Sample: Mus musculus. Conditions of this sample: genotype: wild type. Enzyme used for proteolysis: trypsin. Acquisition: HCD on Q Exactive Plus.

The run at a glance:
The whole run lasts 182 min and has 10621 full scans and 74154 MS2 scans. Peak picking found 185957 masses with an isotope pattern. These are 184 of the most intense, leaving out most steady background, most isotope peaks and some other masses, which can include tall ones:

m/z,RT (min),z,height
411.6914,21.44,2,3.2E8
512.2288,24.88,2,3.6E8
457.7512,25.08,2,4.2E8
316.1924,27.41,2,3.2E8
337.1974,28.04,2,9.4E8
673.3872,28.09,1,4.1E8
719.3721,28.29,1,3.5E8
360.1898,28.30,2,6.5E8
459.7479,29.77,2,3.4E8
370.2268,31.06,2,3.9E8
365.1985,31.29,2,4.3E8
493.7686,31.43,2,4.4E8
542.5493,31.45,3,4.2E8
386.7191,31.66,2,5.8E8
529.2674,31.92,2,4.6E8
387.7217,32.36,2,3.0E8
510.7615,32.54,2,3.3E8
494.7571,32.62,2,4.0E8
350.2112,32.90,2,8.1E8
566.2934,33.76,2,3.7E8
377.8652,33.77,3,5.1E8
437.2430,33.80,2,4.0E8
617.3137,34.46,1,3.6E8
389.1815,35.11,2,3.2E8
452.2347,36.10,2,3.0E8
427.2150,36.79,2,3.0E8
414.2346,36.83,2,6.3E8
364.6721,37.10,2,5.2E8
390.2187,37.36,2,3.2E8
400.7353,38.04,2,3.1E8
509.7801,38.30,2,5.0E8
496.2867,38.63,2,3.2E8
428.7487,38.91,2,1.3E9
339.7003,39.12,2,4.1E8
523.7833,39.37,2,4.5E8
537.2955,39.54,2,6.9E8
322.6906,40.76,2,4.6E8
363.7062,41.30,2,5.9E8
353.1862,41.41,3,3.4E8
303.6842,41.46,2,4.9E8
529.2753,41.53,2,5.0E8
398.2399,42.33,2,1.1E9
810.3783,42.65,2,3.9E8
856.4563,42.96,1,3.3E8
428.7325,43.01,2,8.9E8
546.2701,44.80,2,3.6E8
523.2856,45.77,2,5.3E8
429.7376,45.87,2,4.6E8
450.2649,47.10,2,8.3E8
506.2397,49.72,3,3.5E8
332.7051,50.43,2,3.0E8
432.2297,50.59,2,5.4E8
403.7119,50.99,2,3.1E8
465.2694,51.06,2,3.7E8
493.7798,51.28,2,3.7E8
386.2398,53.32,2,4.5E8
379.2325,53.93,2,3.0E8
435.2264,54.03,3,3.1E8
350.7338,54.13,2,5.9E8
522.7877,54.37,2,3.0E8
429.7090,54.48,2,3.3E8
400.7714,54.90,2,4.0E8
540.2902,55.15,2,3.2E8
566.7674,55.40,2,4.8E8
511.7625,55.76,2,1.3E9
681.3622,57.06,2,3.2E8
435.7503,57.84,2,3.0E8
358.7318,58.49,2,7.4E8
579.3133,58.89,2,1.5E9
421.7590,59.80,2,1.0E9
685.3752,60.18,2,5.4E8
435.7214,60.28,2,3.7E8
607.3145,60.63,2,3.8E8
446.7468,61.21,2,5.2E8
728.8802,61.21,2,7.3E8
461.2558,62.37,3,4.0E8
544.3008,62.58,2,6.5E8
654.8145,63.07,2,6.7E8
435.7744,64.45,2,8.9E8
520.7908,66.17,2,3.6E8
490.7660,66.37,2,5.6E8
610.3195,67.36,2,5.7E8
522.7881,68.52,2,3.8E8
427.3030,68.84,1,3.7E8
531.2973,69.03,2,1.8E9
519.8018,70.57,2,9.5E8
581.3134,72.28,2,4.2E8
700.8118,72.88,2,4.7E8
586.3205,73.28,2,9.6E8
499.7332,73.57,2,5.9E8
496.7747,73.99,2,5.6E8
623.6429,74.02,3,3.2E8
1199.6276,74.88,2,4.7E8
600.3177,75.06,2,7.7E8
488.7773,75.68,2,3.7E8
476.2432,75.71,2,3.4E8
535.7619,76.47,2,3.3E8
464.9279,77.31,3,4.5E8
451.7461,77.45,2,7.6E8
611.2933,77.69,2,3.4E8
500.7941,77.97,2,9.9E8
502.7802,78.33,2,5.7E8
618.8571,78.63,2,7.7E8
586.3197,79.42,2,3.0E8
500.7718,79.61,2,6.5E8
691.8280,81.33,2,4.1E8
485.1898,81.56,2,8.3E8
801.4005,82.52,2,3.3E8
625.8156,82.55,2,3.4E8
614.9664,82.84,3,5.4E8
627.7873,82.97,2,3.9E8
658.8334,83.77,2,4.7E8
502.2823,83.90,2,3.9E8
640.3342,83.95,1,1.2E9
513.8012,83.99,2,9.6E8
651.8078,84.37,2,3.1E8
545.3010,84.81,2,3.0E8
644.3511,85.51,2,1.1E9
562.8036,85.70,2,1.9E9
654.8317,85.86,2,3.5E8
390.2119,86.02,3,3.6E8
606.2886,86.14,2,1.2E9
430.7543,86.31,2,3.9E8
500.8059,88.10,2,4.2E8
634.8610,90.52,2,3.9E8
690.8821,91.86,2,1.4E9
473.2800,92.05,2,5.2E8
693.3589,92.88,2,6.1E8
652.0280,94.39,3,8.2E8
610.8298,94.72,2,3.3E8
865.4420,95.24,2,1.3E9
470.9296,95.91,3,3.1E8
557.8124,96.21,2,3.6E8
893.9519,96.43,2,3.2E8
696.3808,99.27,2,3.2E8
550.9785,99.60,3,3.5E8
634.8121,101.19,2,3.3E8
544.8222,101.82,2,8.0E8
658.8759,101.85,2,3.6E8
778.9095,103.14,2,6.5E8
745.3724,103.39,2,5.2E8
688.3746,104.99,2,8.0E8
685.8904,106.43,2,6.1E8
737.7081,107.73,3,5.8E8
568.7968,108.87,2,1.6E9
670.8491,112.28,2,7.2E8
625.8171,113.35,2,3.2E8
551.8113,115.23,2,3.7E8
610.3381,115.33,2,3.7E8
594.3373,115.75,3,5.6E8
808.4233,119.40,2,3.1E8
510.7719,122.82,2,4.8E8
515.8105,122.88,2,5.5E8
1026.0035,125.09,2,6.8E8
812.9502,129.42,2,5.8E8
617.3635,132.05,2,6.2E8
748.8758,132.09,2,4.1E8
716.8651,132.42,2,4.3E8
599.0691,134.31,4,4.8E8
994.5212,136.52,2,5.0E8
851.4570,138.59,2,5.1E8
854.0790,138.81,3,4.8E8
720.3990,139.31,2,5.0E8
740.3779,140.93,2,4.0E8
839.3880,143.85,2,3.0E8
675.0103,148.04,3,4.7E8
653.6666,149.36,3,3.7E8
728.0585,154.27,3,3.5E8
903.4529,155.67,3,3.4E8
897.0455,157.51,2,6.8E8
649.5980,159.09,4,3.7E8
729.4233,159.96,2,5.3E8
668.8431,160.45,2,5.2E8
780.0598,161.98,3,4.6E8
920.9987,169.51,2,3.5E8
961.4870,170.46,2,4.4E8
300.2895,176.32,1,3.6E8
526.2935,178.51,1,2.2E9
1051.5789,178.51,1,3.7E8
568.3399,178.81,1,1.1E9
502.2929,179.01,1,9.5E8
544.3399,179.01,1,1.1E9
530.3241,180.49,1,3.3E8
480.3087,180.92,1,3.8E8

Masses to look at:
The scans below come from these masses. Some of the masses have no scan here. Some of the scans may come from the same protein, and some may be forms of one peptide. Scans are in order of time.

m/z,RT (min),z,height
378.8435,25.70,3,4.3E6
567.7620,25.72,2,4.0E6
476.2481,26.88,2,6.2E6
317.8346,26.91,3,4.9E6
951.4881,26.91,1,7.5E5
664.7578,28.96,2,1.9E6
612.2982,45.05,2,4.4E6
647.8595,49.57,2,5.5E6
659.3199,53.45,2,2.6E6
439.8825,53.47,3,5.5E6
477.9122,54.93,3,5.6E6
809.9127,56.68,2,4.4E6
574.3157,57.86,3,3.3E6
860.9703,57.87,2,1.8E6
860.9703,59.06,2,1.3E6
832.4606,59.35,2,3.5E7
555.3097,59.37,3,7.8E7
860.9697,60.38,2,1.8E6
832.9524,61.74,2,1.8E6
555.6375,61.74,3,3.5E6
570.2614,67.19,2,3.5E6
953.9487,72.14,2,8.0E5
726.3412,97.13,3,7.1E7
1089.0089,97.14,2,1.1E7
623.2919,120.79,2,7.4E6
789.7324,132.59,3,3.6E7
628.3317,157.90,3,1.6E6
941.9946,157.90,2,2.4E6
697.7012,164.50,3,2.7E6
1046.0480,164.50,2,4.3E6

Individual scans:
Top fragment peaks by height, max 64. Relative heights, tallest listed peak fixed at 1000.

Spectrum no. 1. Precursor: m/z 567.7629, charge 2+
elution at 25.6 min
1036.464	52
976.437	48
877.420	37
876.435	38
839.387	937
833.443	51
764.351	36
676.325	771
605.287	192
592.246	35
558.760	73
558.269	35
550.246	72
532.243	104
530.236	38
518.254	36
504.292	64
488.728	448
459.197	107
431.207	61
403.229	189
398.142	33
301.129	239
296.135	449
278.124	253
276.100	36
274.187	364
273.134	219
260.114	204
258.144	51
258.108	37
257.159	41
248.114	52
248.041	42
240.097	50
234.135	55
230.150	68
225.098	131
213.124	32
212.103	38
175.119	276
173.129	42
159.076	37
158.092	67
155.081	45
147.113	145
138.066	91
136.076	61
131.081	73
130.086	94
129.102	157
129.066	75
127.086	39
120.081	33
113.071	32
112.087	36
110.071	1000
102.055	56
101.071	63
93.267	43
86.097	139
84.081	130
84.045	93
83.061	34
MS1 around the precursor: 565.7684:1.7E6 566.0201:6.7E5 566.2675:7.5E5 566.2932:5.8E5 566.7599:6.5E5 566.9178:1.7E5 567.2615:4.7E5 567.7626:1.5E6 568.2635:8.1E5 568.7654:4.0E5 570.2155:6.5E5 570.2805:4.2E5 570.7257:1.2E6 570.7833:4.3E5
What it could be:
- ASHYASDEVR (confidence 99%)
From: Spectrin alpha chain, non-erythrocytic 1 (Sptan1, P16546)
Fragment ions: Imm-E-18 (84.045) | Imm-E (102.055) | Imm-H (110.071) | Imm-R-17 (112.087) | a2 (131.081) | Imm-Y (136.076) | y1-17 (158.092) | b2 (159.076) | y1 (175.119) | int SH (225.098) | y2-17 (257.159) | int HY-28 (273.134) | y2 (274.187) | b3-18 (278.124) | b3 (296.135) | int HY (301.129) | y3 (403.229) | a4 (431.207) | b4 (459.197) | y8^2 (488.728) | y4 (518.254) | b5 (530.236) | y9^2 (532.243) | prec-18^2 (558.760) | y5 (605.287) | y6 (676.325) | y7 (839.387)

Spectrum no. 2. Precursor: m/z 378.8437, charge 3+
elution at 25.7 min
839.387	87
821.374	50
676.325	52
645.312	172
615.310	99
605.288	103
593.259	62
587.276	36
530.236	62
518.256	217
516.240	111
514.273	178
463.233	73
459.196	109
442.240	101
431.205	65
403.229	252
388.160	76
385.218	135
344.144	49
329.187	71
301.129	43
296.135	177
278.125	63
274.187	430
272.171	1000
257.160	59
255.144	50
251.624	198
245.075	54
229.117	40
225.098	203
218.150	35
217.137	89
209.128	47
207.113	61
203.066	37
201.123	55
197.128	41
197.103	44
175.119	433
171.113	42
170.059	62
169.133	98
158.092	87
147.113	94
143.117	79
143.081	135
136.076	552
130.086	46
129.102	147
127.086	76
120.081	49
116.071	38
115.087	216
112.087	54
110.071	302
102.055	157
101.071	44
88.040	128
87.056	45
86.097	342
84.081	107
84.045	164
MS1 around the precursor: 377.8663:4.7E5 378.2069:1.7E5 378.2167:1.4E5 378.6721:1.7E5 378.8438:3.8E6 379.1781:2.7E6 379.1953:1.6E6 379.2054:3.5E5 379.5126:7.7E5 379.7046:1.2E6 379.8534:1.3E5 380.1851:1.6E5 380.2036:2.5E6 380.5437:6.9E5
Same neutral mass as scan 1, in a different charge state and at about the same time. The peaks in common include that scan's b5, y1, y2, y3, y4, y5, y6 and y7.
What it could be:
- ASHYASDEVR (confidence 99%)
From: Spectrin alpha chain, non-erythrocytic 1 (Sptan1, P16546)
Fragment ions: Imm-E-18 (84.045) | Imm-D (88.040) | Imm-E (102.055) | Imm-H (110.071) | Imm-R-17 (112.087) | Imm-Y (136.076) | y1-17 (158.092) | y1 (175.119) | y2-17 (257.160) | y2 (274.187) | b3-18 (278.125) | b3 (296.135) | int DEV (344.144) | y3-18 (385.218) | int SHY (388.160) | y3 (403.229) | a4 (431.205) | b4 (459.196) | y4 (518.256) | b5 (530.236) | y5-18 (587.276) | y5 (605.288) | y6 (676.325) | y7-18 (821.374) | y7 (839.387)

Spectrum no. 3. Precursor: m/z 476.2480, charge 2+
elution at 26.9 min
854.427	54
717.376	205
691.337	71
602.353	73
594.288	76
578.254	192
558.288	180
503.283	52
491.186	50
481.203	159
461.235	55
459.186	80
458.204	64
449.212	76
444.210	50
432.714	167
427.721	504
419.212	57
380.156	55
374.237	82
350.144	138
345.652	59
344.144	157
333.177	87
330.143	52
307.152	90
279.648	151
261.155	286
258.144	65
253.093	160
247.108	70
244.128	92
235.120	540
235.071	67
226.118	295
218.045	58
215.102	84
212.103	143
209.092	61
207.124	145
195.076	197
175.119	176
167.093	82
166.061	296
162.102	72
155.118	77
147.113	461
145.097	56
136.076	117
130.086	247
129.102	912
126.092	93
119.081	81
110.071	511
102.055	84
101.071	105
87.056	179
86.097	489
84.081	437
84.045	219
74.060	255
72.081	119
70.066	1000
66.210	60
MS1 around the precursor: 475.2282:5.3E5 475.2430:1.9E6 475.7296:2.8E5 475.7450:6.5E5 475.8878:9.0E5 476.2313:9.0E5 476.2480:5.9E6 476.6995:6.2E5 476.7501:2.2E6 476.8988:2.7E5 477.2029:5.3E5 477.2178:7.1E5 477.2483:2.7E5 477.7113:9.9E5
What it could be:
- PHDVEINK (confidence 99%)
From: Vesicle-associated membrane protein-associated protein B (Vapb, Q9QY76)
Fragment ions: Imm-P (70.066) | Imm-V (72.081) | Imm-E-18 (84.045) | Imm-K-17 (84.081) | Imm-L/I (86.097) | Imm-N (87.056) | Imm-E (102.055) | Imm-H (110.071) | y1-18 (129.102) | y1-17 (130.086) | y1 (147.113) | a2 (207.124) | int DV (215.102) | b2 (235.120) | y2-17 (244.128) | int HD (253.093) | y2 (261.155) | int DVE (344.144) | b3 (350.144) | y3 (374.237) | y7-17^2 (419.212) | y7^2 (427.721) | b4 (449.212) | int HDVE (481.203) | y4 (503.283) | b5 (578.254) | y5 (602.353) | b6 (691.337) | y6 (717.376) | y7 (854.427)

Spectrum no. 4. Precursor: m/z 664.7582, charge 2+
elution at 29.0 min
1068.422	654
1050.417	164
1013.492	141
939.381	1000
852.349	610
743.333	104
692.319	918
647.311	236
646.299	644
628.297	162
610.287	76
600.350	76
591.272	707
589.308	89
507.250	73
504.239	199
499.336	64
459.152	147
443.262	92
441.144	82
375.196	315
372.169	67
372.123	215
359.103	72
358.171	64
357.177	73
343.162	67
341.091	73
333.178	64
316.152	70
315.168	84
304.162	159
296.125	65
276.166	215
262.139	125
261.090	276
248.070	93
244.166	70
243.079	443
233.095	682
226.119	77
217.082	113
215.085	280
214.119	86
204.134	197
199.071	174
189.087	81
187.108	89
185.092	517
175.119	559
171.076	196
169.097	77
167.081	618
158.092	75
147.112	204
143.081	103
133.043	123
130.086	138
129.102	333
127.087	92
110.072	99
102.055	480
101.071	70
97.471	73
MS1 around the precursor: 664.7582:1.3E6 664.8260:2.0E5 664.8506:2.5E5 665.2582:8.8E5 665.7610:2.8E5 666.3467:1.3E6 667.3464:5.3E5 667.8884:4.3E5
What it could be:
- EMESC(+57.02)TSEAER (confidence 99%)
From: Proline dehydrogenase 1, mitochondrial (Prodh, Q9WU79)
Fragment ions: a1 (102.055) | Imm-C(cam) (133.043) | y1-17 (158.092) | int TS-18 (171.076) | y1 (175.119) | int TS (189.087) | int ES-18 (199.071) | int ES (217.082) | a2 (233.095) | b2-18 (243.079) | int SC(+57.02) (248.070) | b2 (261.090) | y2 (304.162) | y3-17 (358.171) | b3-18 (372.123) | y3 (375.196) | b4-18 (459.152) | y4 (504.239) | y5 (591.272) | y6 (692.319) | y7 (852.349) | y8 (939.381) | y9-18 (1050.417) | y9 (1068.422)

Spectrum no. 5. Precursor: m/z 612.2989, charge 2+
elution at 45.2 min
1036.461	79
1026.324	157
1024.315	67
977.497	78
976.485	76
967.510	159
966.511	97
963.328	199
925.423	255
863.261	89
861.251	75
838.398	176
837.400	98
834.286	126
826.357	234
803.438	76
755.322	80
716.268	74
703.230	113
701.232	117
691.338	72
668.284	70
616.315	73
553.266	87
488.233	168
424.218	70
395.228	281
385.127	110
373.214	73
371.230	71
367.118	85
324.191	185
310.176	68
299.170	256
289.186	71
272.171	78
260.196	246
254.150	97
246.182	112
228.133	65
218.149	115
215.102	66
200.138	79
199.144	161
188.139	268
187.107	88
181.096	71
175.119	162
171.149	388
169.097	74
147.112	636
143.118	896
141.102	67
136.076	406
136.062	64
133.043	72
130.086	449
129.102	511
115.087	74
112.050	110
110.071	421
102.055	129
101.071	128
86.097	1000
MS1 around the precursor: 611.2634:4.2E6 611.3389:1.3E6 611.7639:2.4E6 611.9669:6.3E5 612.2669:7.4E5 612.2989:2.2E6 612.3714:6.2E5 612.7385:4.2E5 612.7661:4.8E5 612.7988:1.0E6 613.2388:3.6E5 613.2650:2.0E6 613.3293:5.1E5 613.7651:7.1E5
What it could be:
- (+57.02)-LQVASDENYK (confidence 75%)
- something else (confidence 25%)
From: Spectrin alpha chain, non-erythrocytic 1 (Sptan1, P16546), if the peptide is right
Fragment ions: Imm-L/I (86.097) | Imm-Q (101.071) | Imm-E (102.055) | y1-18 (129.102) | y1-17 (130.086) | Imm-Y (136.076) | a1 (143.118) | y1 (147.112) | int QV-28 (200.138) | int QV (228.133) | b2 (299.170) | y2 (310.176) | y3 (424.218) | y4 (553.266) | y5 (668.284) | y6 (755.322) | y7 (826.357) | y8 (925.423) | y9-17 (1036.461)

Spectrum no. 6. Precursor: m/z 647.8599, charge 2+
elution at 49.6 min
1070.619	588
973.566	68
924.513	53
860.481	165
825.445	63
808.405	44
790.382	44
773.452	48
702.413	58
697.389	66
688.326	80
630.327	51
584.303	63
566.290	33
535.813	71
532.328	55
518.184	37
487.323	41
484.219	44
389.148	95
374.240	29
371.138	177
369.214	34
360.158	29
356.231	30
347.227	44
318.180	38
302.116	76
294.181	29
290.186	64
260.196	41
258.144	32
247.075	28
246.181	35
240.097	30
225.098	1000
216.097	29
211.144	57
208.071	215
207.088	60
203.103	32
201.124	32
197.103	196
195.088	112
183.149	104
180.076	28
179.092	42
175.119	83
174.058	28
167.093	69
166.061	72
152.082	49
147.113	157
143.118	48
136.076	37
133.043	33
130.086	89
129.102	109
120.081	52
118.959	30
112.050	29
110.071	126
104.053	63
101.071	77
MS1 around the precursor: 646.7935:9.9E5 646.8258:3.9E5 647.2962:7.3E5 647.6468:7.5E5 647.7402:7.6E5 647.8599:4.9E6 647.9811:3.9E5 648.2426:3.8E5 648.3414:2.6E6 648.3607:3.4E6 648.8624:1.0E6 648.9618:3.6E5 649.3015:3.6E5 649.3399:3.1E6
What it could be:
- SHPLSASQIQVK (confidence 99%)
From: Spectrin alpha chain, non-erythrocytic 1 (Sptan1, P16546)
Fragment ions: Imm-Q (101.071) | Imm-H (110.071) | y1-18 (129.102) | y1-17 (130.086) | y1 (147.113) | int PL-28 (183.149) | a2 (197.103) | int LS (201.124) | b2-18 (207.088) | int PL (211.144) | int SQ (216.097) | b2 (225.098) | y2 (246.181) | y3-18 (356.231) | int PLSA (369.214) | y3 (374.240) | y4 (487.323) | y10^2 (535.813) | b11-17^2 (566.290) | int PLSASQ (584.303) | y6 (702.413) | y7 (773.452) | b8-18 (790.382) | y8 (860.481) | y9 (973.566) | y10 (1070.619)

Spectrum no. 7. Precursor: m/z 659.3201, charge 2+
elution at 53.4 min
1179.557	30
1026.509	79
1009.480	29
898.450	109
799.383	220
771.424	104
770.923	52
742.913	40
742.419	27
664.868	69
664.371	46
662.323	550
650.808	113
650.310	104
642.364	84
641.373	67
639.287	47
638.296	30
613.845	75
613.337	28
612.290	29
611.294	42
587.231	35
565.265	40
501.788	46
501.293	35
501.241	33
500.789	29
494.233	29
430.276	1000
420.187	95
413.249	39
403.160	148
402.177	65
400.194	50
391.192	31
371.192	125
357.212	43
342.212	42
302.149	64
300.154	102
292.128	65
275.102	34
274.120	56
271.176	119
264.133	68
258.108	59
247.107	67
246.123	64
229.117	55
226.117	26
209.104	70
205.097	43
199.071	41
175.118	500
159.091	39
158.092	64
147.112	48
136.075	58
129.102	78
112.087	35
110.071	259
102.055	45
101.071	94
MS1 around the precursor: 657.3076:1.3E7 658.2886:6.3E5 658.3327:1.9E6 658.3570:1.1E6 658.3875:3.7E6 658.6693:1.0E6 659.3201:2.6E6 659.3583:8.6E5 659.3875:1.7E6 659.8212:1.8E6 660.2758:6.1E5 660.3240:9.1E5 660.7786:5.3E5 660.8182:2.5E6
What it could be:
- QYQVHPAFGDR (confidence 99%)
From: Proline dehydrogenase 1, mitochondrial (Prodh, Q9WU79)
Fragment ions: a1 (101.071) | Imm-H (110.071) | Imm-R-17 (112.087) | Imm-Y (136.075) | y1-17 (158.092) | y1 (175.118) | int FG (205.097) | a2 (264.133) | b2-18 (274.120) | b2-17 (275.102) | b2 (292.128) | y7-18^2 (391.192) | y7^2 (400.194) | b3-18 (402.177) | b3-17 (403.160) | b3 (420.187) | y4 (494.233) | b4-18 (501.241) | y5 (565.265) | b5-17 (639.287) | prec-18^2 (650.310) | prec-17^2 (650.808) | y6 (662.323) | y7 (799.383) | y8 (898.450) | y9-17 (1009.480) | y9 (1026.509)

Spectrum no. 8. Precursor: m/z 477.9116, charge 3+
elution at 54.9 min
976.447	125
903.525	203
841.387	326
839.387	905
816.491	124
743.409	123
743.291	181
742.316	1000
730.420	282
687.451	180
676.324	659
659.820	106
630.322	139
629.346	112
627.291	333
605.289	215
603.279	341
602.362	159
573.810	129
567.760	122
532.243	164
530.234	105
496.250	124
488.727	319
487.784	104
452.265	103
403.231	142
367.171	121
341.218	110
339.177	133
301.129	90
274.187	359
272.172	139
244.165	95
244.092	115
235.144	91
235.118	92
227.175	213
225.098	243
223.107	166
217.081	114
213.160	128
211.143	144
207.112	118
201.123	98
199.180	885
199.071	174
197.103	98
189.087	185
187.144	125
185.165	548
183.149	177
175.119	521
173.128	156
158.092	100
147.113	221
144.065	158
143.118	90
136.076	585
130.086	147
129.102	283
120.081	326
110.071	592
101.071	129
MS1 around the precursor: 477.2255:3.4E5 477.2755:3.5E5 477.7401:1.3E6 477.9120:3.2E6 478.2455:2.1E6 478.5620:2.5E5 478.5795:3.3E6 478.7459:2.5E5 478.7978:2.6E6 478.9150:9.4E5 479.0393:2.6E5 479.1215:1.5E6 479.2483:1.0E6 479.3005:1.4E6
Compared with scan 1, this peptide measures about 297.20 Da heavier. The peaks in common include scan 1's y1, y2, y3, y5, y6, y7, y8^2 and y9^2.
What it could be:
- LLAASHYASDEVR (confidence 99%)
From: Spectrin alpha chain, non-erythrocytic 1 (Sptan1, P16546)
Fragment ions: Imm-H (110.071) | Imm-Y (136.076) | y1-17 (158.092) | y1 (175.119) | int SH-28 (197.103) | a2 (199.180) | int SH (225.098) | b2 (227.175) | y2 (274.187) | int HY (301.129) | int AASH (367.171) | y3 (403.231) | y8^2 (488.727) | y9^2 (532.243) | y10^2 (567.760) | y11^2 (603.279) | y5 (605.289) | y12^2 (659.820) | y6 (676.324) | y7 (839.387) | y8 (976.447)

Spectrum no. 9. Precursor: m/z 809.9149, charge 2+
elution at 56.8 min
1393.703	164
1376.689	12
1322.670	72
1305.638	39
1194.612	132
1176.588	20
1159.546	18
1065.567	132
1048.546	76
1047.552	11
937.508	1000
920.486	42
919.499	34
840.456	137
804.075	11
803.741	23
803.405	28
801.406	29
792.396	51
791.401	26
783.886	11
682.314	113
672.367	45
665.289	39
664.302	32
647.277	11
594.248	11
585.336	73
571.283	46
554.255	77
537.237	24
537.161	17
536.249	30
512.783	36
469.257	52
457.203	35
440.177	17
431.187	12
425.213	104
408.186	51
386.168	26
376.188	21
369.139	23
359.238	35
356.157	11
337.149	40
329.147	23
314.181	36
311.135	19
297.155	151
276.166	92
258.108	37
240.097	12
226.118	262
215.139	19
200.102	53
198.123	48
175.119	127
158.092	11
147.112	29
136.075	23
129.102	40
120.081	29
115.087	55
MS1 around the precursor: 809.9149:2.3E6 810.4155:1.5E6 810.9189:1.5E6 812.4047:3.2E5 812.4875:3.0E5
What it could be:
- PQAQEQPPASPEALR (confidence 99%)
From: Proline dehydrogenase 1, mitochondrial (Prodh, Q9WU79)
Fragment ions: y1-17 (158.092) | y1 (175.119) | a2 (198.123) | int QA (200.102) | b2 (226.118) | int QE-18 (240.097) | int QE (258.108) | b3 (297.155) | int AQE-18 (311.135) | int AQE (329.147) | y3 (359.238) | int QEQ (386.168) | b4-17 (408.186) | b4 (425.213) | int QAQE (457.203) | y9^2 (469.257) | b5-18 (536.249) | b5 (554.255) | y5 (585.336) | b6-18 (664.302) | b6-17 (665.289) | y6 (672.367) | b6 (682.314) | y8 (840.456) | y9-18 (919.499) | y9-17 (920.486) | y9 (937.508) | y10-18 (1047.552) | y10-17 (1048.546) | y10 (1065.567) | y11-18 (1176.588) | y11 (1194.612) | y12-17 (1305.638) | y12 (1322.670) | y13-17 (1376.689) | y13 (1393.703)

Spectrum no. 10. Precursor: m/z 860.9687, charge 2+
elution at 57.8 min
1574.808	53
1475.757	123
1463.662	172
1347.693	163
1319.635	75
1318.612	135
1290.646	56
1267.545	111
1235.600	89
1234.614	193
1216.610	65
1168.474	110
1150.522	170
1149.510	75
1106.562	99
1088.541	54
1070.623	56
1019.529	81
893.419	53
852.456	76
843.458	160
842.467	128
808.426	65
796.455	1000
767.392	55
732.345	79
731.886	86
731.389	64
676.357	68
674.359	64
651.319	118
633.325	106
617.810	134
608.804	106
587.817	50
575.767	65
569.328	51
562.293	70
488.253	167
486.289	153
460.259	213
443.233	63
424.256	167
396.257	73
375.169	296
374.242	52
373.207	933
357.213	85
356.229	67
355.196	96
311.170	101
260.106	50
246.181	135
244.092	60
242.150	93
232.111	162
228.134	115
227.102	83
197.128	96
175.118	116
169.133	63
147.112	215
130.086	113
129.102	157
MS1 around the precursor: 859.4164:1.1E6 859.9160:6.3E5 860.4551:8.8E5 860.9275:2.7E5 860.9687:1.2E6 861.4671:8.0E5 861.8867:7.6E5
Relative to scan 6, the neutral mass is about 426.22 Da heavier. The peaks in common include that scan's y1, y2, y3 and y10. Shifted by that mass: scan 6's b2 to 651.319 (b5 here).
What it could be:
- LQQSH(+57.02)PLSASQIQVK (confidence 70%)
- something else (confidence 30%)
From: Spectrin alpha chain, non-erythrocytic 1 (Sptan1, P16546), if the peptide is right
Fragment ions: y1-18 (129.102) | y1-17 (130.086) | y1 (147.112) | b2 (242.150) | y2 (246.181) | y3-18 (356.229) | y3-17 (357.213) | y3 (374.242) | b11-18^2 (608.804) | b11^2 (617.810) | b5 (651.319) | b12^2 (674.359) | y12^2 (676.357) | y13-18^2 (731.389) | y13-17^2 (731.886) | y8-18 (842.467) | b7-18 (843.458) | prec-17^2 (852.456) | b9 (1019.529) | y10 (1070.623) | b10-18 (1088.541) | b10 (1106.562) | b11-18 (1216.610) | b11 (1234.614) | b12 (1347.693) | b13 (1475.757) | b14 (1574.808)

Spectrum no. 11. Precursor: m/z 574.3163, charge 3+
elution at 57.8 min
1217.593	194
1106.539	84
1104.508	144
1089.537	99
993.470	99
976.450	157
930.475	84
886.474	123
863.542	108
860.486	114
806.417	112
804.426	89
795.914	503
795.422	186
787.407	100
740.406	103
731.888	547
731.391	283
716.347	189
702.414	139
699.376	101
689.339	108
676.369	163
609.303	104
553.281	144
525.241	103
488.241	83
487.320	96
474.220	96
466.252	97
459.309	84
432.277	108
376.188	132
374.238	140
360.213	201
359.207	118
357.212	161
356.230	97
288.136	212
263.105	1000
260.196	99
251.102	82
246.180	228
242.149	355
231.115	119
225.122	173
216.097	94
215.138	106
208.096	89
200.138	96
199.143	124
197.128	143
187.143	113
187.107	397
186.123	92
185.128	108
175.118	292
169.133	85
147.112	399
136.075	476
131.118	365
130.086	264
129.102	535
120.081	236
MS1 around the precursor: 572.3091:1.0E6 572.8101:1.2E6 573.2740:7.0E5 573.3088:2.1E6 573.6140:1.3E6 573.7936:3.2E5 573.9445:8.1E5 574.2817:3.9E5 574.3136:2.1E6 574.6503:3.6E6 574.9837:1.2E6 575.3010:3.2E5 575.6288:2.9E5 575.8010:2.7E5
Compared with scan 6, this peptide measures about 426.22 Da heavier. Shared peaks include that scan's y1, y2, y3, y4, y6 and y8.
What it could be:
- LQQSH(+57.02)PLSASQIQVK (confidence 70%)
- something else (confidence 30%)
From: Spectrin alpha chain, non-erythrocytic 1 (Sptan1, P16546), if the peptide is right
Fragment ions: y1-18 (129.102) | y1-17 (130.086) | y1 (147.112) | b2-17 (225.122) | b2 (242.149) | y2 (246.180) | y3-18 (356.230) | y3-17 (357.212) | y3 (374.238) | y4 (487.320) | b11-17^2 (609.303) | y12^2 (676.369) | y6 (702.414) | y13-18^2 (731.391) | y13-17^2 (731.888) | y13^2 (740.406) | y14-18^2 (795.422) | y14-17^2 (795.914) | y14^2 (804.426) | y8 (860.486) | b8-18 (930.475) | b10-17 (1089.537) | b10 (1106.539) | b11-17 (1217.593)

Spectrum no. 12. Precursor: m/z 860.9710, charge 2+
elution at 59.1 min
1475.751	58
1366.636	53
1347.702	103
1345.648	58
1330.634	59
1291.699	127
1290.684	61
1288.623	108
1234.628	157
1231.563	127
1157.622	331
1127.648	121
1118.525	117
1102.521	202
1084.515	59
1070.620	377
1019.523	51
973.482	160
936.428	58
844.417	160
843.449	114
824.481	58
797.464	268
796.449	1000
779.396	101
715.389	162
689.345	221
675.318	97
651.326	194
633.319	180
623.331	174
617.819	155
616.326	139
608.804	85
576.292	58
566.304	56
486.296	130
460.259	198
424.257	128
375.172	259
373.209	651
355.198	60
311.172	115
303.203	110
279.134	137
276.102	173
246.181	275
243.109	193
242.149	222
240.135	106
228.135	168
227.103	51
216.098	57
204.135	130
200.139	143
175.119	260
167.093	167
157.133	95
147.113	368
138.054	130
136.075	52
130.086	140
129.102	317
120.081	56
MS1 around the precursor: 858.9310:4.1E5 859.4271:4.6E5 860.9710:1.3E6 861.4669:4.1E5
Against scan 6, the neutral mass is about 426.22 Da heavier. Shared peaks include scan 6's y1, y2 and y10. Moved by the same mass: scan 6's b2 to 651.326 (b5 here).
What it could be:
- LQQSH(+57.02)PLSASQIQVK (confidence 70%)
- something else (confidence 30%)
From: Spectrin alpha chain, non-erythrocytic 1 (Sptan1, P16546), if the peptide is right
Fragment ions: y1-18 (129.102) | y1-17 (130.086) | y1 (147.113) | b2 (242.149) | y2 (246.181) | b11-18^2 (608.804) | b11^2 (617.819) | b5-18 (633.319) | b5 (651.326) | b14-17^2 (779.396) | b7-18 (843.449) | b7-17 (844.417) | b9 (1019.523) | y10 (1070.620) | b11 (1234.628) | b12 (1347.702) | b13 (1475.751)

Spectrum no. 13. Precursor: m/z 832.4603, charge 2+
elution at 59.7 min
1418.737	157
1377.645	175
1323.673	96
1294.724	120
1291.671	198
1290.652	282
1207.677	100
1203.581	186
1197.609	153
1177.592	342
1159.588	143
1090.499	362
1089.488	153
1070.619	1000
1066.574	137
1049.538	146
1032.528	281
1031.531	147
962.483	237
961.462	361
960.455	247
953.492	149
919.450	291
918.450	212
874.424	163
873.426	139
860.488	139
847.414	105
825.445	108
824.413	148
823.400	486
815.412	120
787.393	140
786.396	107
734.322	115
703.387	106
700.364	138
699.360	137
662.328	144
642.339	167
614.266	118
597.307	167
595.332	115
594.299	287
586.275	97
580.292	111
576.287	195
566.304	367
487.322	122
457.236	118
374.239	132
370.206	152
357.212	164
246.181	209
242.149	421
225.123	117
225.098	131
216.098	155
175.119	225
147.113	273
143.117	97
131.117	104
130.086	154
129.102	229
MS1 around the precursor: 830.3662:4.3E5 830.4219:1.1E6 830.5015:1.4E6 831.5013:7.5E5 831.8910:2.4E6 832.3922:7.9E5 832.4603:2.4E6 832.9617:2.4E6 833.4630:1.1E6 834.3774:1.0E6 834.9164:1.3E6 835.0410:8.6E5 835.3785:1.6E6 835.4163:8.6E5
Against scan 6, the neutral mass is about 369.20 Da heavier. Shared peaks include scan 6's y1, y2, y3, y4, y8 and y10. Shifted by that mass: scan 6's b2 to 594.299 (b5 here).
What it could be:
- LQQSHPLSASQIQVK (confidence 99%)
From: Spectrin alpha chain, non-erythrocytic 1 (Sptan1, P16546)
Fragment ions: y1-18 (129.102) | y1-17 (130.086) | y1 (147.113) | int QS (216.098) | int SH (225.098) | b2-17 (225.123) | b2 (242.149) | y2 (246.181) | y3-17 (357.212) | b3 (370.206) | y3 (374.239) | b4 (457.236) | y4 (487.322) | a5 (566.304) | b5-18 (576.287) | b11-18^2 (580.292) | b5 (594.299) | y11-18^2 (595.332) | y8 (860.488) | b10-18 (1031.531) | b10 (1049.538) | y10 (1070.619) | b11-18 (1159.588) | b11 (1177.592) | y11 (1207.677) | b13 (1418.737)

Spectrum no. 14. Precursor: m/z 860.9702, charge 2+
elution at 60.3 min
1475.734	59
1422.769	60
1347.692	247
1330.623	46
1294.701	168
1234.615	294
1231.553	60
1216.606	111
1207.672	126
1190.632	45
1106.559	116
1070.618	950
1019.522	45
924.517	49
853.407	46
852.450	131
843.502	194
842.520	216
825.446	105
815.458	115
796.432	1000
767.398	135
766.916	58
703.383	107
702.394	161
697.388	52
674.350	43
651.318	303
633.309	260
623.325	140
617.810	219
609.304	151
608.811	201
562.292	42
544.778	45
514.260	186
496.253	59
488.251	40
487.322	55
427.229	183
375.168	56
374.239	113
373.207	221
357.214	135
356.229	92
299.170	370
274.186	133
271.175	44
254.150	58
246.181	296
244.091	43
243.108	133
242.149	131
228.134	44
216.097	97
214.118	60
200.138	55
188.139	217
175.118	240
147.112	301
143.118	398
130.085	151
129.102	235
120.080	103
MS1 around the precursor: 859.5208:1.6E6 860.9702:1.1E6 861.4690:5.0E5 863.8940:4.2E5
Against scan 13, the neutral mass is about 57.02 Da heavier. The peaks in common include scan 13's y1, y2, y3, y4, y10 and y11. Moved by the same mass: that scan's b2 to 299.170, b3 to 427.229, b4 to 514.260, b5 to 651.318, b10 to 1106.559.
What it could be:
- (+57.02)-LQQSHPLSASQIQVK (confidence 65%)
- something else (confidence 35%)
From: Spectrin alpha chain, non-erythrocytic 1 (Sptan1, P16546), if the peptide is right
Fragment ions: y1-18 (129.102) | y1-17 (130.085) | a1 (143.118) | y1 (147.112) | int QV-28 (200.138) | int QS (216.097) | int QV (228.134) | int QI (242.149) | y2 (246.181) | a2 (271.175) | b2 (299.170) | y3-18 (356.229) | y3-17 (357.214) | y3 (374.239) | b3 (427.229) | y4 (487.322) | b4-18 (496.253) | b4 (514.260) | b10-18^2 (544.778) | b11-18^2 (608.811) | b11^2 (617.810) | a5 (623.325) | b5-18 (633.309) | b5 (651.318) | b12^2 (674.350) | y14-18^2 (766.916) | y14-17^2 (767.398) | prec-17^2 (852.450) | b9 (1019.522) | y10 (1070.618) | b10 (1106.559) | y11 (1207.672) | b11-18 (1216.606) | b11 (1234.615) | y12 (1294.701) | b12 (1347.692) | y13 (1422.769)

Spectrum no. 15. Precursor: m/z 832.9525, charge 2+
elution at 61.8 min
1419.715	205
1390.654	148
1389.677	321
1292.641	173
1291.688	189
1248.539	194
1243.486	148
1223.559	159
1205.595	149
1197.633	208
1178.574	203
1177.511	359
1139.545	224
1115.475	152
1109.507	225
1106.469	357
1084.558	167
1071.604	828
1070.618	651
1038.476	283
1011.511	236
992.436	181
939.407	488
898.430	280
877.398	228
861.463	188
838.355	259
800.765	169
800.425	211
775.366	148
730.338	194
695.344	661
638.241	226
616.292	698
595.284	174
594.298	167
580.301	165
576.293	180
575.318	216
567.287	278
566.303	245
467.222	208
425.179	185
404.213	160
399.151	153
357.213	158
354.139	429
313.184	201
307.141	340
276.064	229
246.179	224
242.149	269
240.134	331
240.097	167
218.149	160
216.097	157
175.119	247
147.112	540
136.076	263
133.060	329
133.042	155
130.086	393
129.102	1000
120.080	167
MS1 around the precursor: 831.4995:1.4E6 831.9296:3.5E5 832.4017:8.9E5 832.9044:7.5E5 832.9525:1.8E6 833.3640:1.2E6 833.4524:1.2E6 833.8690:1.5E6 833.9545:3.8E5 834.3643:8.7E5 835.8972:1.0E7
Against scan 13, this peptide measures about 0.98 Da heavier. Recurring here: scan 13's b2, b5, y1 and y2. Moved by the same mass: scan 13's b11 to 1178.574, b13 to 1419.715, y8 to 861.463, y10 to 1071.604.
What it could be:
- LQQSHPLSASQ(+0.98)IQVK (confidence 85%)
- LQQSHPLSASQIQ(+0.98)VK (confidence 10%)
The peaks do not settle the modification site.
From: Spectrin alpha chain, non-erythrocytic 1 (Sptan1, P16546)
Fragment ions for the leading candidate: y1-18 (129.102) | y1-17 (130.086) | y1 (147.112) | b2 (242.149) | y2 (246.179) | y3-17 (357.213) | a5 (566.303) | b5 (594.298) | y8 (861.463) | y10 (1071.604) | b11 (1178.574) | b13 (1419.715)

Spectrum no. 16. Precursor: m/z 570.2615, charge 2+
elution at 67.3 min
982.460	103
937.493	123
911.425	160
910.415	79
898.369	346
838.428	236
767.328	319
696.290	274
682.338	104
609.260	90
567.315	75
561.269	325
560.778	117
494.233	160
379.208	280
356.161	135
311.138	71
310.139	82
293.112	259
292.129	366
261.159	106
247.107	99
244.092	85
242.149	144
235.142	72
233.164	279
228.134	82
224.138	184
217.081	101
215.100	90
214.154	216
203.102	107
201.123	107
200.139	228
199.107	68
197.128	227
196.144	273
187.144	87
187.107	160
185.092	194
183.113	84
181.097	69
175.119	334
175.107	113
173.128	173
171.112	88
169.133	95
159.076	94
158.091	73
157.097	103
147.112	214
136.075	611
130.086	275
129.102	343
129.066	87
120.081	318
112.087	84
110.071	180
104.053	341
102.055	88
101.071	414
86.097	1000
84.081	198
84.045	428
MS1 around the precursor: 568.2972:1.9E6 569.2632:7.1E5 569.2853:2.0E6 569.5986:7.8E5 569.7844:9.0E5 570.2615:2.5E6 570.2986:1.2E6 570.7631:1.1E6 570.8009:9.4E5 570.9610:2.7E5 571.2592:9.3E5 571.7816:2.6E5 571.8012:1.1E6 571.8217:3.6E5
What it could be:
- QLMASDDFGR (confidence 99%)
From: Spectrin alpha chain, non-erythrocytic 1 (Sptan1, P16546)
Fragment ions: Imm-Q-17 (84.045) | Imm-L/I (86.097) | a1 (101.071) | Imm-M (104.053) | Imm-R-17 (112.087) | Imm-F (120.081) | y1-17 (158.091) | y1 (175.119) | a2 (214.154) | b2-18 (224.138) | b2 (242.149) | b3-17 (356.161) | y3 (379.208) | y4 (494.233) | y5 (609.260) | y6 (696.290) | y7 (767.328) | y8 (898.369)

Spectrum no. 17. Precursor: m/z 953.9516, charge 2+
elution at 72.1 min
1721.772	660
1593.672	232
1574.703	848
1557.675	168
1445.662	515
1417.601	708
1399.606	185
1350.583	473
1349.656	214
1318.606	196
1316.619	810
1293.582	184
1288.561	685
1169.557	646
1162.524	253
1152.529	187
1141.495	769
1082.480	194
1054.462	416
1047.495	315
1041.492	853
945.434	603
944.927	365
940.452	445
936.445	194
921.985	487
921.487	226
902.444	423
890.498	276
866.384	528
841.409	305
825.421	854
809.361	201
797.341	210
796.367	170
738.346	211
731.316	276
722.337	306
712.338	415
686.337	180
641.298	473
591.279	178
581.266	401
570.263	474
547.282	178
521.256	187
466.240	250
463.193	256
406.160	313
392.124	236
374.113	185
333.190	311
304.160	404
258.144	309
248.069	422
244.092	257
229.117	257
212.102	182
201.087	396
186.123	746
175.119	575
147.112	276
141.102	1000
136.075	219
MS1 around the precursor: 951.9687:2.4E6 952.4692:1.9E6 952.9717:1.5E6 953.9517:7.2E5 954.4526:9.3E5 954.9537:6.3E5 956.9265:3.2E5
What it could be:
- (+57.02)-KFEEFQTDLAAHEER (confidence 85%)
- something else (confidence 15%)
From: Spectrin alpha chain, non-erythrocytic 1 (Sptan1, P16546)
Fragment ions: y1 (175.119) | b1 (186.123) | int DL (229.117) | y2 (304.160) | b2 (333.190) | int FEE (406.160) | y9^2 (521.256) | y4 (570.263) | b4 (591.279) | y5 (641.298) | y6 (712.338) | b5 (738.346) | y7 (825.421) | y8 (940.452) | prec-17^2 (945.434) | y9 (1041.492) | b8 (1082.480) | y10-17 (1152.529) | y10 (1169.557) | y11 (1316.619) | y12 (1445.662) | y13-17 (1557.675) | y13 (1574.703) | y14 (1721.772)

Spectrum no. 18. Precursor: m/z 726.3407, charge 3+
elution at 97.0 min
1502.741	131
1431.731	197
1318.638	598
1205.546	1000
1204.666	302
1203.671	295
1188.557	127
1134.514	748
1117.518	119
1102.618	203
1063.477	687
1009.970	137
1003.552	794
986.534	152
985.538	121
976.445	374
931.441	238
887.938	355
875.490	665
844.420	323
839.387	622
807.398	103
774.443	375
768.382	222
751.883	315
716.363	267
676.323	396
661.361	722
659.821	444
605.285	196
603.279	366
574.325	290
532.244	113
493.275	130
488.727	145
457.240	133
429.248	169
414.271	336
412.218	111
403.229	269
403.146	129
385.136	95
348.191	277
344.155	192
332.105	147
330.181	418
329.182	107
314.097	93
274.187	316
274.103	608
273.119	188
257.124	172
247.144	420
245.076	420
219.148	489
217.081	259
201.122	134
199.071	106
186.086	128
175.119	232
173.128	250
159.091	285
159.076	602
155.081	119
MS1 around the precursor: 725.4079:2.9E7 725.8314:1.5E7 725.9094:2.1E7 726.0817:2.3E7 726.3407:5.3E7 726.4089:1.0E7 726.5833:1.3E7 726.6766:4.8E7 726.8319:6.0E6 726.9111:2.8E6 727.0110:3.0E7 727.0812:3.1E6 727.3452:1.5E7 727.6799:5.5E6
Relative to scan 8, the neutral mass is about 745.29 Da heavier. Recurring here: scan 8's y5, y6, y7, y8, y8^2, y9^2, y11^2 and y12^2.
What it could be:
- SADESGQALLAASHYASDEVR (confidence 99%)
From: Spectrin alpha chain, non-erythrocytic 1 (Sptan1, P16546)
Fragment ions: b2 (159.076) | y1 (175.119) | int GQ (186.086) | int ES-18 (199.071) | int ES (217.081) | int DE (245.076) | int GQA (257.124) | int SGQ (273.119) | b3 (274.103) | y2 (274.187) | int DES-18 (314.097) | int DES (332.105) | int SGQA (344.155) | b4-18 (385.136) | b4 (403.146) | y3 (403.229) | y8^2 (488.727) | y9^2 (532.244) | y11^2 (603.279) | y5 (605.285) | y12^2 (659.821) | y6 (676.323) | y13^2 (716.363) | y14^2 (751.883) | y15-17^2 (807.398) | y7 (839.387) | y16^2 (844.420) | y17^2 (887.938) | y8 (976.445) | y19^2 (1009.970) | y9 (1063.477) | y10 (1134.514) | y11 (1205.546) | y12 (1318.638) | y13 (1431.731) | y14 (1502.741)
Probable second peptide in the scan: FVTVQTISGTGALR, 2+, precursor 725.41. Ions: b2 (247.144) | b3 (348.191) | y6 (574.325) | y7 (661.361) | y8 (774.443) | y9 (875.490) | y10 (1003.552) | y11 (1102.618) | y12 (1203.671)

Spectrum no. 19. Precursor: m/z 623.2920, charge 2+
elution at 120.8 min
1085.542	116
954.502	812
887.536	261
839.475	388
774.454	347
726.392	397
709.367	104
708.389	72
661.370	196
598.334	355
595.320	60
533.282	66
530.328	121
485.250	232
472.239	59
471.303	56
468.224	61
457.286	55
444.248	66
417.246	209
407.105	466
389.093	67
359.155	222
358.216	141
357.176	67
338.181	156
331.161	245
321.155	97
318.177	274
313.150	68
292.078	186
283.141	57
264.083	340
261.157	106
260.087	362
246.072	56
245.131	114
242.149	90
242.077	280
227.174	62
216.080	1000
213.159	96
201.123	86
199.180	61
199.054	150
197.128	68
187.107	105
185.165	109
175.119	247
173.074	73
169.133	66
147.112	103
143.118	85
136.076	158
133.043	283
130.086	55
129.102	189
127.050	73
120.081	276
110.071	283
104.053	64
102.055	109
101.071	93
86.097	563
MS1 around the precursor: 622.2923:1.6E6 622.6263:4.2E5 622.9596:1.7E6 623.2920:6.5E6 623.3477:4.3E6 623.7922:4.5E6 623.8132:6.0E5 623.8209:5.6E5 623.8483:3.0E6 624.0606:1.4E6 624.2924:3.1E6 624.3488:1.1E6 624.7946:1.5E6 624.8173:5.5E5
What it could be:
- C(+57.02)MDLQLFYR (confidence 99%)
From: Spectrin alpha chain, non-erythrocytic 1 (Sptan1, P16546)
Fragment ions: Imm-L/I (86.097) | Imm-Q (101.071) | Imm-M (104.053) | Imm-F (120.081) | a1 (133.043) | Imm-Y (136.076) | y1 (175.119) | int LQ (242.149) | int LF (261.157) | a2 (264.083) | b2 (292.078) | y2-17 (321.155) | y2 (338.181) | int DLQ (357.176) | b3-18 (389.093) | b3 (407.105) | y3-17 (468.224) | y3 (485.250) | y4 (598.334) | y5-17 (709.367) | y5 (726.392) | y6 (839.475) | y7 (954.502) | y8 (1085.542)

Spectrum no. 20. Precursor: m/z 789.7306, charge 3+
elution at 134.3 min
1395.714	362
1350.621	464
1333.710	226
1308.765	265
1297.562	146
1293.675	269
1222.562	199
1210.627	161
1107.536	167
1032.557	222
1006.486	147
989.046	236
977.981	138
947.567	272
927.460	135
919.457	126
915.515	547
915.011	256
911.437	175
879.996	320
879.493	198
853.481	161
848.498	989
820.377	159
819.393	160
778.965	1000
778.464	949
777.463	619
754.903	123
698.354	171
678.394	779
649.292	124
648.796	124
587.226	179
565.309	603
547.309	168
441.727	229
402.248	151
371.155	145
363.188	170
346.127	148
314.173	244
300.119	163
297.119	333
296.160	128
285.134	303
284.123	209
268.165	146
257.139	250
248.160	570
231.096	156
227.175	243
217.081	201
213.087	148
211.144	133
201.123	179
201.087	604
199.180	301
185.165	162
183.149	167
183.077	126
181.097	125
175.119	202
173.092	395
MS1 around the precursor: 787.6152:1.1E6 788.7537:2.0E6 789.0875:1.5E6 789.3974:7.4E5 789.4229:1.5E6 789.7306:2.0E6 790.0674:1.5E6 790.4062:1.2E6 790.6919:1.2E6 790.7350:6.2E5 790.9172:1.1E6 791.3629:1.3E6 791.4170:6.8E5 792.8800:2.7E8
What it could be:
- EAIVTSEELGQDLEHVEVLQ(+0.98)K (confidence 85%)
- something else (confidence 15%)
From: Spectrin alpha chain, non-erythrocytic 1 (Sptan1, P16546)
Fragment ions: a2 (173.092) | b2-18 (183.077) | b2 (201.087) | b3-18 (296.160) | b3 (314.173) | y12^2 (698.354) | y13^2 (754.903) | y7 (853.481) | y16^2 (927.460) | y17^2 (977.981) | y10 (1210.627) | y12 (1395.714)

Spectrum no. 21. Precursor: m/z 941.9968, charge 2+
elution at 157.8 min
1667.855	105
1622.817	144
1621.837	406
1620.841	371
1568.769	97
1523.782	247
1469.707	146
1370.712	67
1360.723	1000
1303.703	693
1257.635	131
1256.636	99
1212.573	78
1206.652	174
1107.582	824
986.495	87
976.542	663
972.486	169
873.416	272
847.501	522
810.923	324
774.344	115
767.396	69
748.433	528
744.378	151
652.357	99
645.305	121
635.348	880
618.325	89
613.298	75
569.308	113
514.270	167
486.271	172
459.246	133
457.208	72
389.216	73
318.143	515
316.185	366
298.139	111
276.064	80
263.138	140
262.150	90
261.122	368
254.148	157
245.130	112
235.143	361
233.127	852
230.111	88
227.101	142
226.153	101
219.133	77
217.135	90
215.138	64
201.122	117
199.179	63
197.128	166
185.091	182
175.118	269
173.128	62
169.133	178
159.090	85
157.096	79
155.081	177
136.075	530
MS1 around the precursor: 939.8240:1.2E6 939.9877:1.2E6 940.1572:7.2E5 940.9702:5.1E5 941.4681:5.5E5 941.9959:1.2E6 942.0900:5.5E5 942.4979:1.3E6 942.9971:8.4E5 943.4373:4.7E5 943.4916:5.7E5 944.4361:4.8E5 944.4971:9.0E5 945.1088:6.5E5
What it could be:
- YVPYGPVMEVLPYLSR (confidence 99%)
From: Proline dehydrogenase 1, mitochondrial (Prodh, Q9WU79)
Fragment ions: Imm-Y (136.075) | int GP (155.081) | int VP-28 (169.133) | int LS-28 (173.128) | y1 (175.118) | int VP (197.128) | int LS (201.122) | int PY-28 (233.127) | a2 (235.143) | b2-18 (245.130) | int GPV (254.148) | int PY (261.122) | y2 (262.150) | b2 (263.138) | int PYG (318.143) | int PVME (457.208) | y5-17 (618.325) | y5 (635.348) | int PYGPVM (645.305) | y11^2 (652.357) | y6 (748.433) | y14^2 (810.923) | y7 (847.501) | y8 (976.542) | y9 (1107.582) | y10 (1206.652) | y11 (1303.703) | y12 (1360.723) | y13 (1523.782) | y14 (1620.841) | b14 (1621.837)

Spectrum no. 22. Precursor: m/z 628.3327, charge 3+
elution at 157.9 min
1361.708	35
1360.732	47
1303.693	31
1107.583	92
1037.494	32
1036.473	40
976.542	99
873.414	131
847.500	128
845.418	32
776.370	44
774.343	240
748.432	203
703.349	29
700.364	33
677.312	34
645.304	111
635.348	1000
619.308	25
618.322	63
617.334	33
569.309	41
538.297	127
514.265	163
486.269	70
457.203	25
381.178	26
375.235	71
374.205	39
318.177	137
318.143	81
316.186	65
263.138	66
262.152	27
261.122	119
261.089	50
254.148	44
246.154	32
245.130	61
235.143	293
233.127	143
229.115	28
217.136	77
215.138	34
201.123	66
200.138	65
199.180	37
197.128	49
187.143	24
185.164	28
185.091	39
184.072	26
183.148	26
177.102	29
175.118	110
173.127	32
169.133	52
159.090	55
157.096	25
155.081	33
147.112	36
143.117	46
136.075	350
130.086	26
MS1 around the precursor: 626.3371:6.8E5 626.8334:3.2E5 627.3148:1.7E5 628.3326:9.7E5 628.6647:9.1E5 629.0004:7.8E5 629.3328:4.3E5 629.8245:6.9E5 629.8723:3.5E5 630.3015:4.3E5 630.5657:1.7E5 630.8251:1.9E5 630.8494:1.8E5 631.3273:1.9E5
Same neutral mass as scan 21, at another charge and at about the same time. The peaks in common include that scan's y2, y5, y6, y7, y8, y9, y11 and y12.
What it could be:
- YVPYGPVMEVLPYLSR (confidence 99%)
From: Proline dehydrogenase 1, mitochondrial (Prodh, Q9WU79)
Fragment ions: Imm-Y (136.075) | int GP (155.081) | int VP-28 (169.133) | int LS-28 (173.127) | y1 (175.118) | int VP (197.128) | int LS (201.123) | int EV (229.115) | int PY-28 (233.127) | a2 (235.143) | b2-18 (245.130) | int GPV (254.148) | int ME (261.089) | int PY (261.122) | y2 (262.152) | b2 (263.138) | int PYG (318.143) | y5^2 (318.177) | int LPY (374.205) | y3 (375.235) | int PYGPV (514.265) | y4 (538.297) | y5-18 (617.334) | y5-17 (618.322) | y5 (635.348) | int PYGPVM (645.304) | y6 (748.432) | y7 (847.500) | y8 (976.542) | b9 (1036.473) | y9 (1107.583) | y11 (1303.693) | y12 (1360.732)

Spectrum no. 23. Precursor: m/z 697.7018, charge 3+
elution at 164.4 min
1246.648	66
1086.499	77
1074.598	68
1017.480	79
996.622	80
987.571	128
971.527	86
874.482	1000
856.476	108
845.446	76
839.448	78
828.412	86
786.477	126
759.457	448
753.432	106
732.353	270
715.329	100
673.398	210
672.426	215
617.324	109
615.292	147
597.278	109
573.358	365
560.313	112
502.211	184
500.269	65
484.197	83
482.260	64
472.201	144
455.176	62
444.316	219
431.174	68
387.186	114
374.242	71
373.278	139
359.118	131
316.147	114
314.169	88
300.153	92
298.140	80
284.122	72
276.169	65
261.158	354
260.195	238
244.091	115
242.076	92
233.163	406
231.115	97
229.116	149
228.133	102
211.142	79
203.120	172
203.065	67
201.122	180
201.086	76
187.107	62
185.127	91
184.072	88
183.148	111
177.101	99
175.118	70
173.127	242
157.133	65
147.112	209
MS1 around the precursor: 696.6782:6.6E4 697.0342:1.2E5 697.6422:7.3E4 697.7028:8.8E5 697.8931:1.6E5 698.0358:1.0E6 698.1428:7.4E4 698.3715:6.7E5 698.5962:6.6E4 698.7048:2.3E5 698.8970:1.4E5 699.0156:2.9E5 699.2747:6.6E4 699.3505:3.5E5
What it could be:
- FLLNEDLGDSLDSVEALLK (confidence 99%)
From: Spectrin alpha chain, non-erythrocytic 1 (Sptan1, P16546)
Fragment ions: y1 (147.112) | int AL-28 (157.133) | int SL-28 (173.127) | int AL (185.127) | int SV (187.107) | int EA (201.086) | int SL (201.122) | int DS (203.065) | int LN (228.133) | int DL (229.116) | a2 (233.163) | int NE (244.091) | y2 (260.195) | b2 (261.158) | int DSL-18 (298.140) | int VEA (300.153) | int EAL (314.169) | int DSL (316.147) | int NED (359.118) | y3 (373.278) | b3 (374.242) | int SVEA (387.186) | int DSLD (431.174) | y4 (444.316) | int LNED (472.201) | y5 (573.358) | b5 (617.324) | y6 (672.426) | b6-17 (715.329) | b6 (732.353) | y7 (759.457) | b7-17 (828.412) | y8-18 (856.476) | y8 (874.482) | y9 (987.571) | b9 (1017.480) | y10 (1074.598) | b10-18 (1086.499) | y12 (1246.648)

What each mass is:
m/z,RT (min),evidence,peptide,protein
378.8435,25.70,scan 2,ASHYASDEVR,Sptan1
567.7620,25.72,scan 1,ASHYASDEVR,Sptan1
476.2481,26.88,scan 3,PHDVEINK,Vapb
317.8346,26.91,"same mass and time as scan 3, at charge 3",PHDVEINK,Vapb
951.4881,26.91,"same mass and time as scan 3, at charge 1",PHDVEINK,Vapb
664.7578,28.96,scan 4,EMESC(+57.02)TSEAER,Prodh
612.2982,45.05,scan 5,(+57.02)-LQVASDENYK (uncertain),"Sptan1, if the peptide is right"
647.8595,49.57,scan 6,SHPLSASQIQVK,Sptan1
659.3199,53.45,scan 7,QYQVHPAFGDR,Prodh
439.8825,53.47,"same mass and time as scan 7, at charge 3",QYQVHPAFGDR,Prodh
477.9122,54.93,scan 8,LLAASHYASDEVR,Sptan1
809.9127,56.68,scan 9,PQAQEQPPASPEALR,Prodh
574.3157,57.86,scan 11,LQQSH(+57.02)PLSASQIQVK (uncertain),"Sptan1, if the peptide is right"
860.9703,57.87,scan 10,LQQSH(+57.02)PLSASQIQVK (uncertain),"Sptan1, if the peptide is right"
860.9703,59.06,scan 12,LQQSH(+57.02)PLSASQIQVK (uncertain),"Sptan1, if the peptide is right"
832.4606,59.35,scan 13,LQQSHPLSASQIQVK,Sptan1
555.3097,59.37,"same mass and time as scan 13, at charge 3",LQQSHPLSASQIQVK,Sptan1
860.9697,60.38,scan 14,(+57.02)-LQQSHPLSASQIQVK (uncertain),"Sptan1, if the peptide is right"
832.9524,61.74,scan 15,LQQSHPLSASQ(+0.98)IQVK (site uncertain),Sptan1
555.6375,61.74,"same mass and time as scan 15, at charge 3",LQQSHPLSASQ(+0.98)IQVK (site uncertain),Sptan1
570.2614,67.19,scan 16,QLMASDDFGR,Sptan1
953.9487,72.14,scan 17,(+57.02)-KFEEFQTDLAAHEER,Sptan1
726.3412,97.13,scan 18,SADESGQALLAASHYASDEVR,Sptan1
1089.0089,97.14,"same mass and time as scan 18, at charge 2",SADESGQALLAASHYASDEVR,Sptan1
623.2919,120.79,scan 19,C(+57.02)MDLQLFYR,Sptan1
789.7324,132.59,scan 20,EAIVTSEELGQDLEHVEVLQ(+0.98)K,Sptan1
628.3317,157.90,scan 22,YVPYGPVMEVLPYLSR,Prodh
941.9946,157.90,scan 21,YVPYGPVMEVLPYLSR,Prodh
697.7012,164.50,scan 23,FLLNEDLGDSLDSVEALLK,Sptan1
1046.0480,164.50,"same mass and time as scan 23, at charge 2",FLLNEDLGDSLDSVEALLK,Sptan1

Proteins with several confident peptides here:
- Scans 1, 2, 6, 8, 13, 15, 16, 17, 18, 19, 20 and 23: 10 peptides of Spectrin alpha chain, non-erythrocytic 1 (Sptan1, P16546). These scans cover residues 169-204, 276-285, 321-335, 419-439, 466-474 and 489-507 of its 2472 residues. Scans 5, 10, 11, 12 and 14 may belong here too.
- Scans 4, 7, 9, 21 and 22: 4 peptides of Proline dehydrogenase 1, mitochondrial (Prodh, Q9WU79). These scans cover residues 23-37, 158-168, 179-189 and 547-562 of its 599 residues.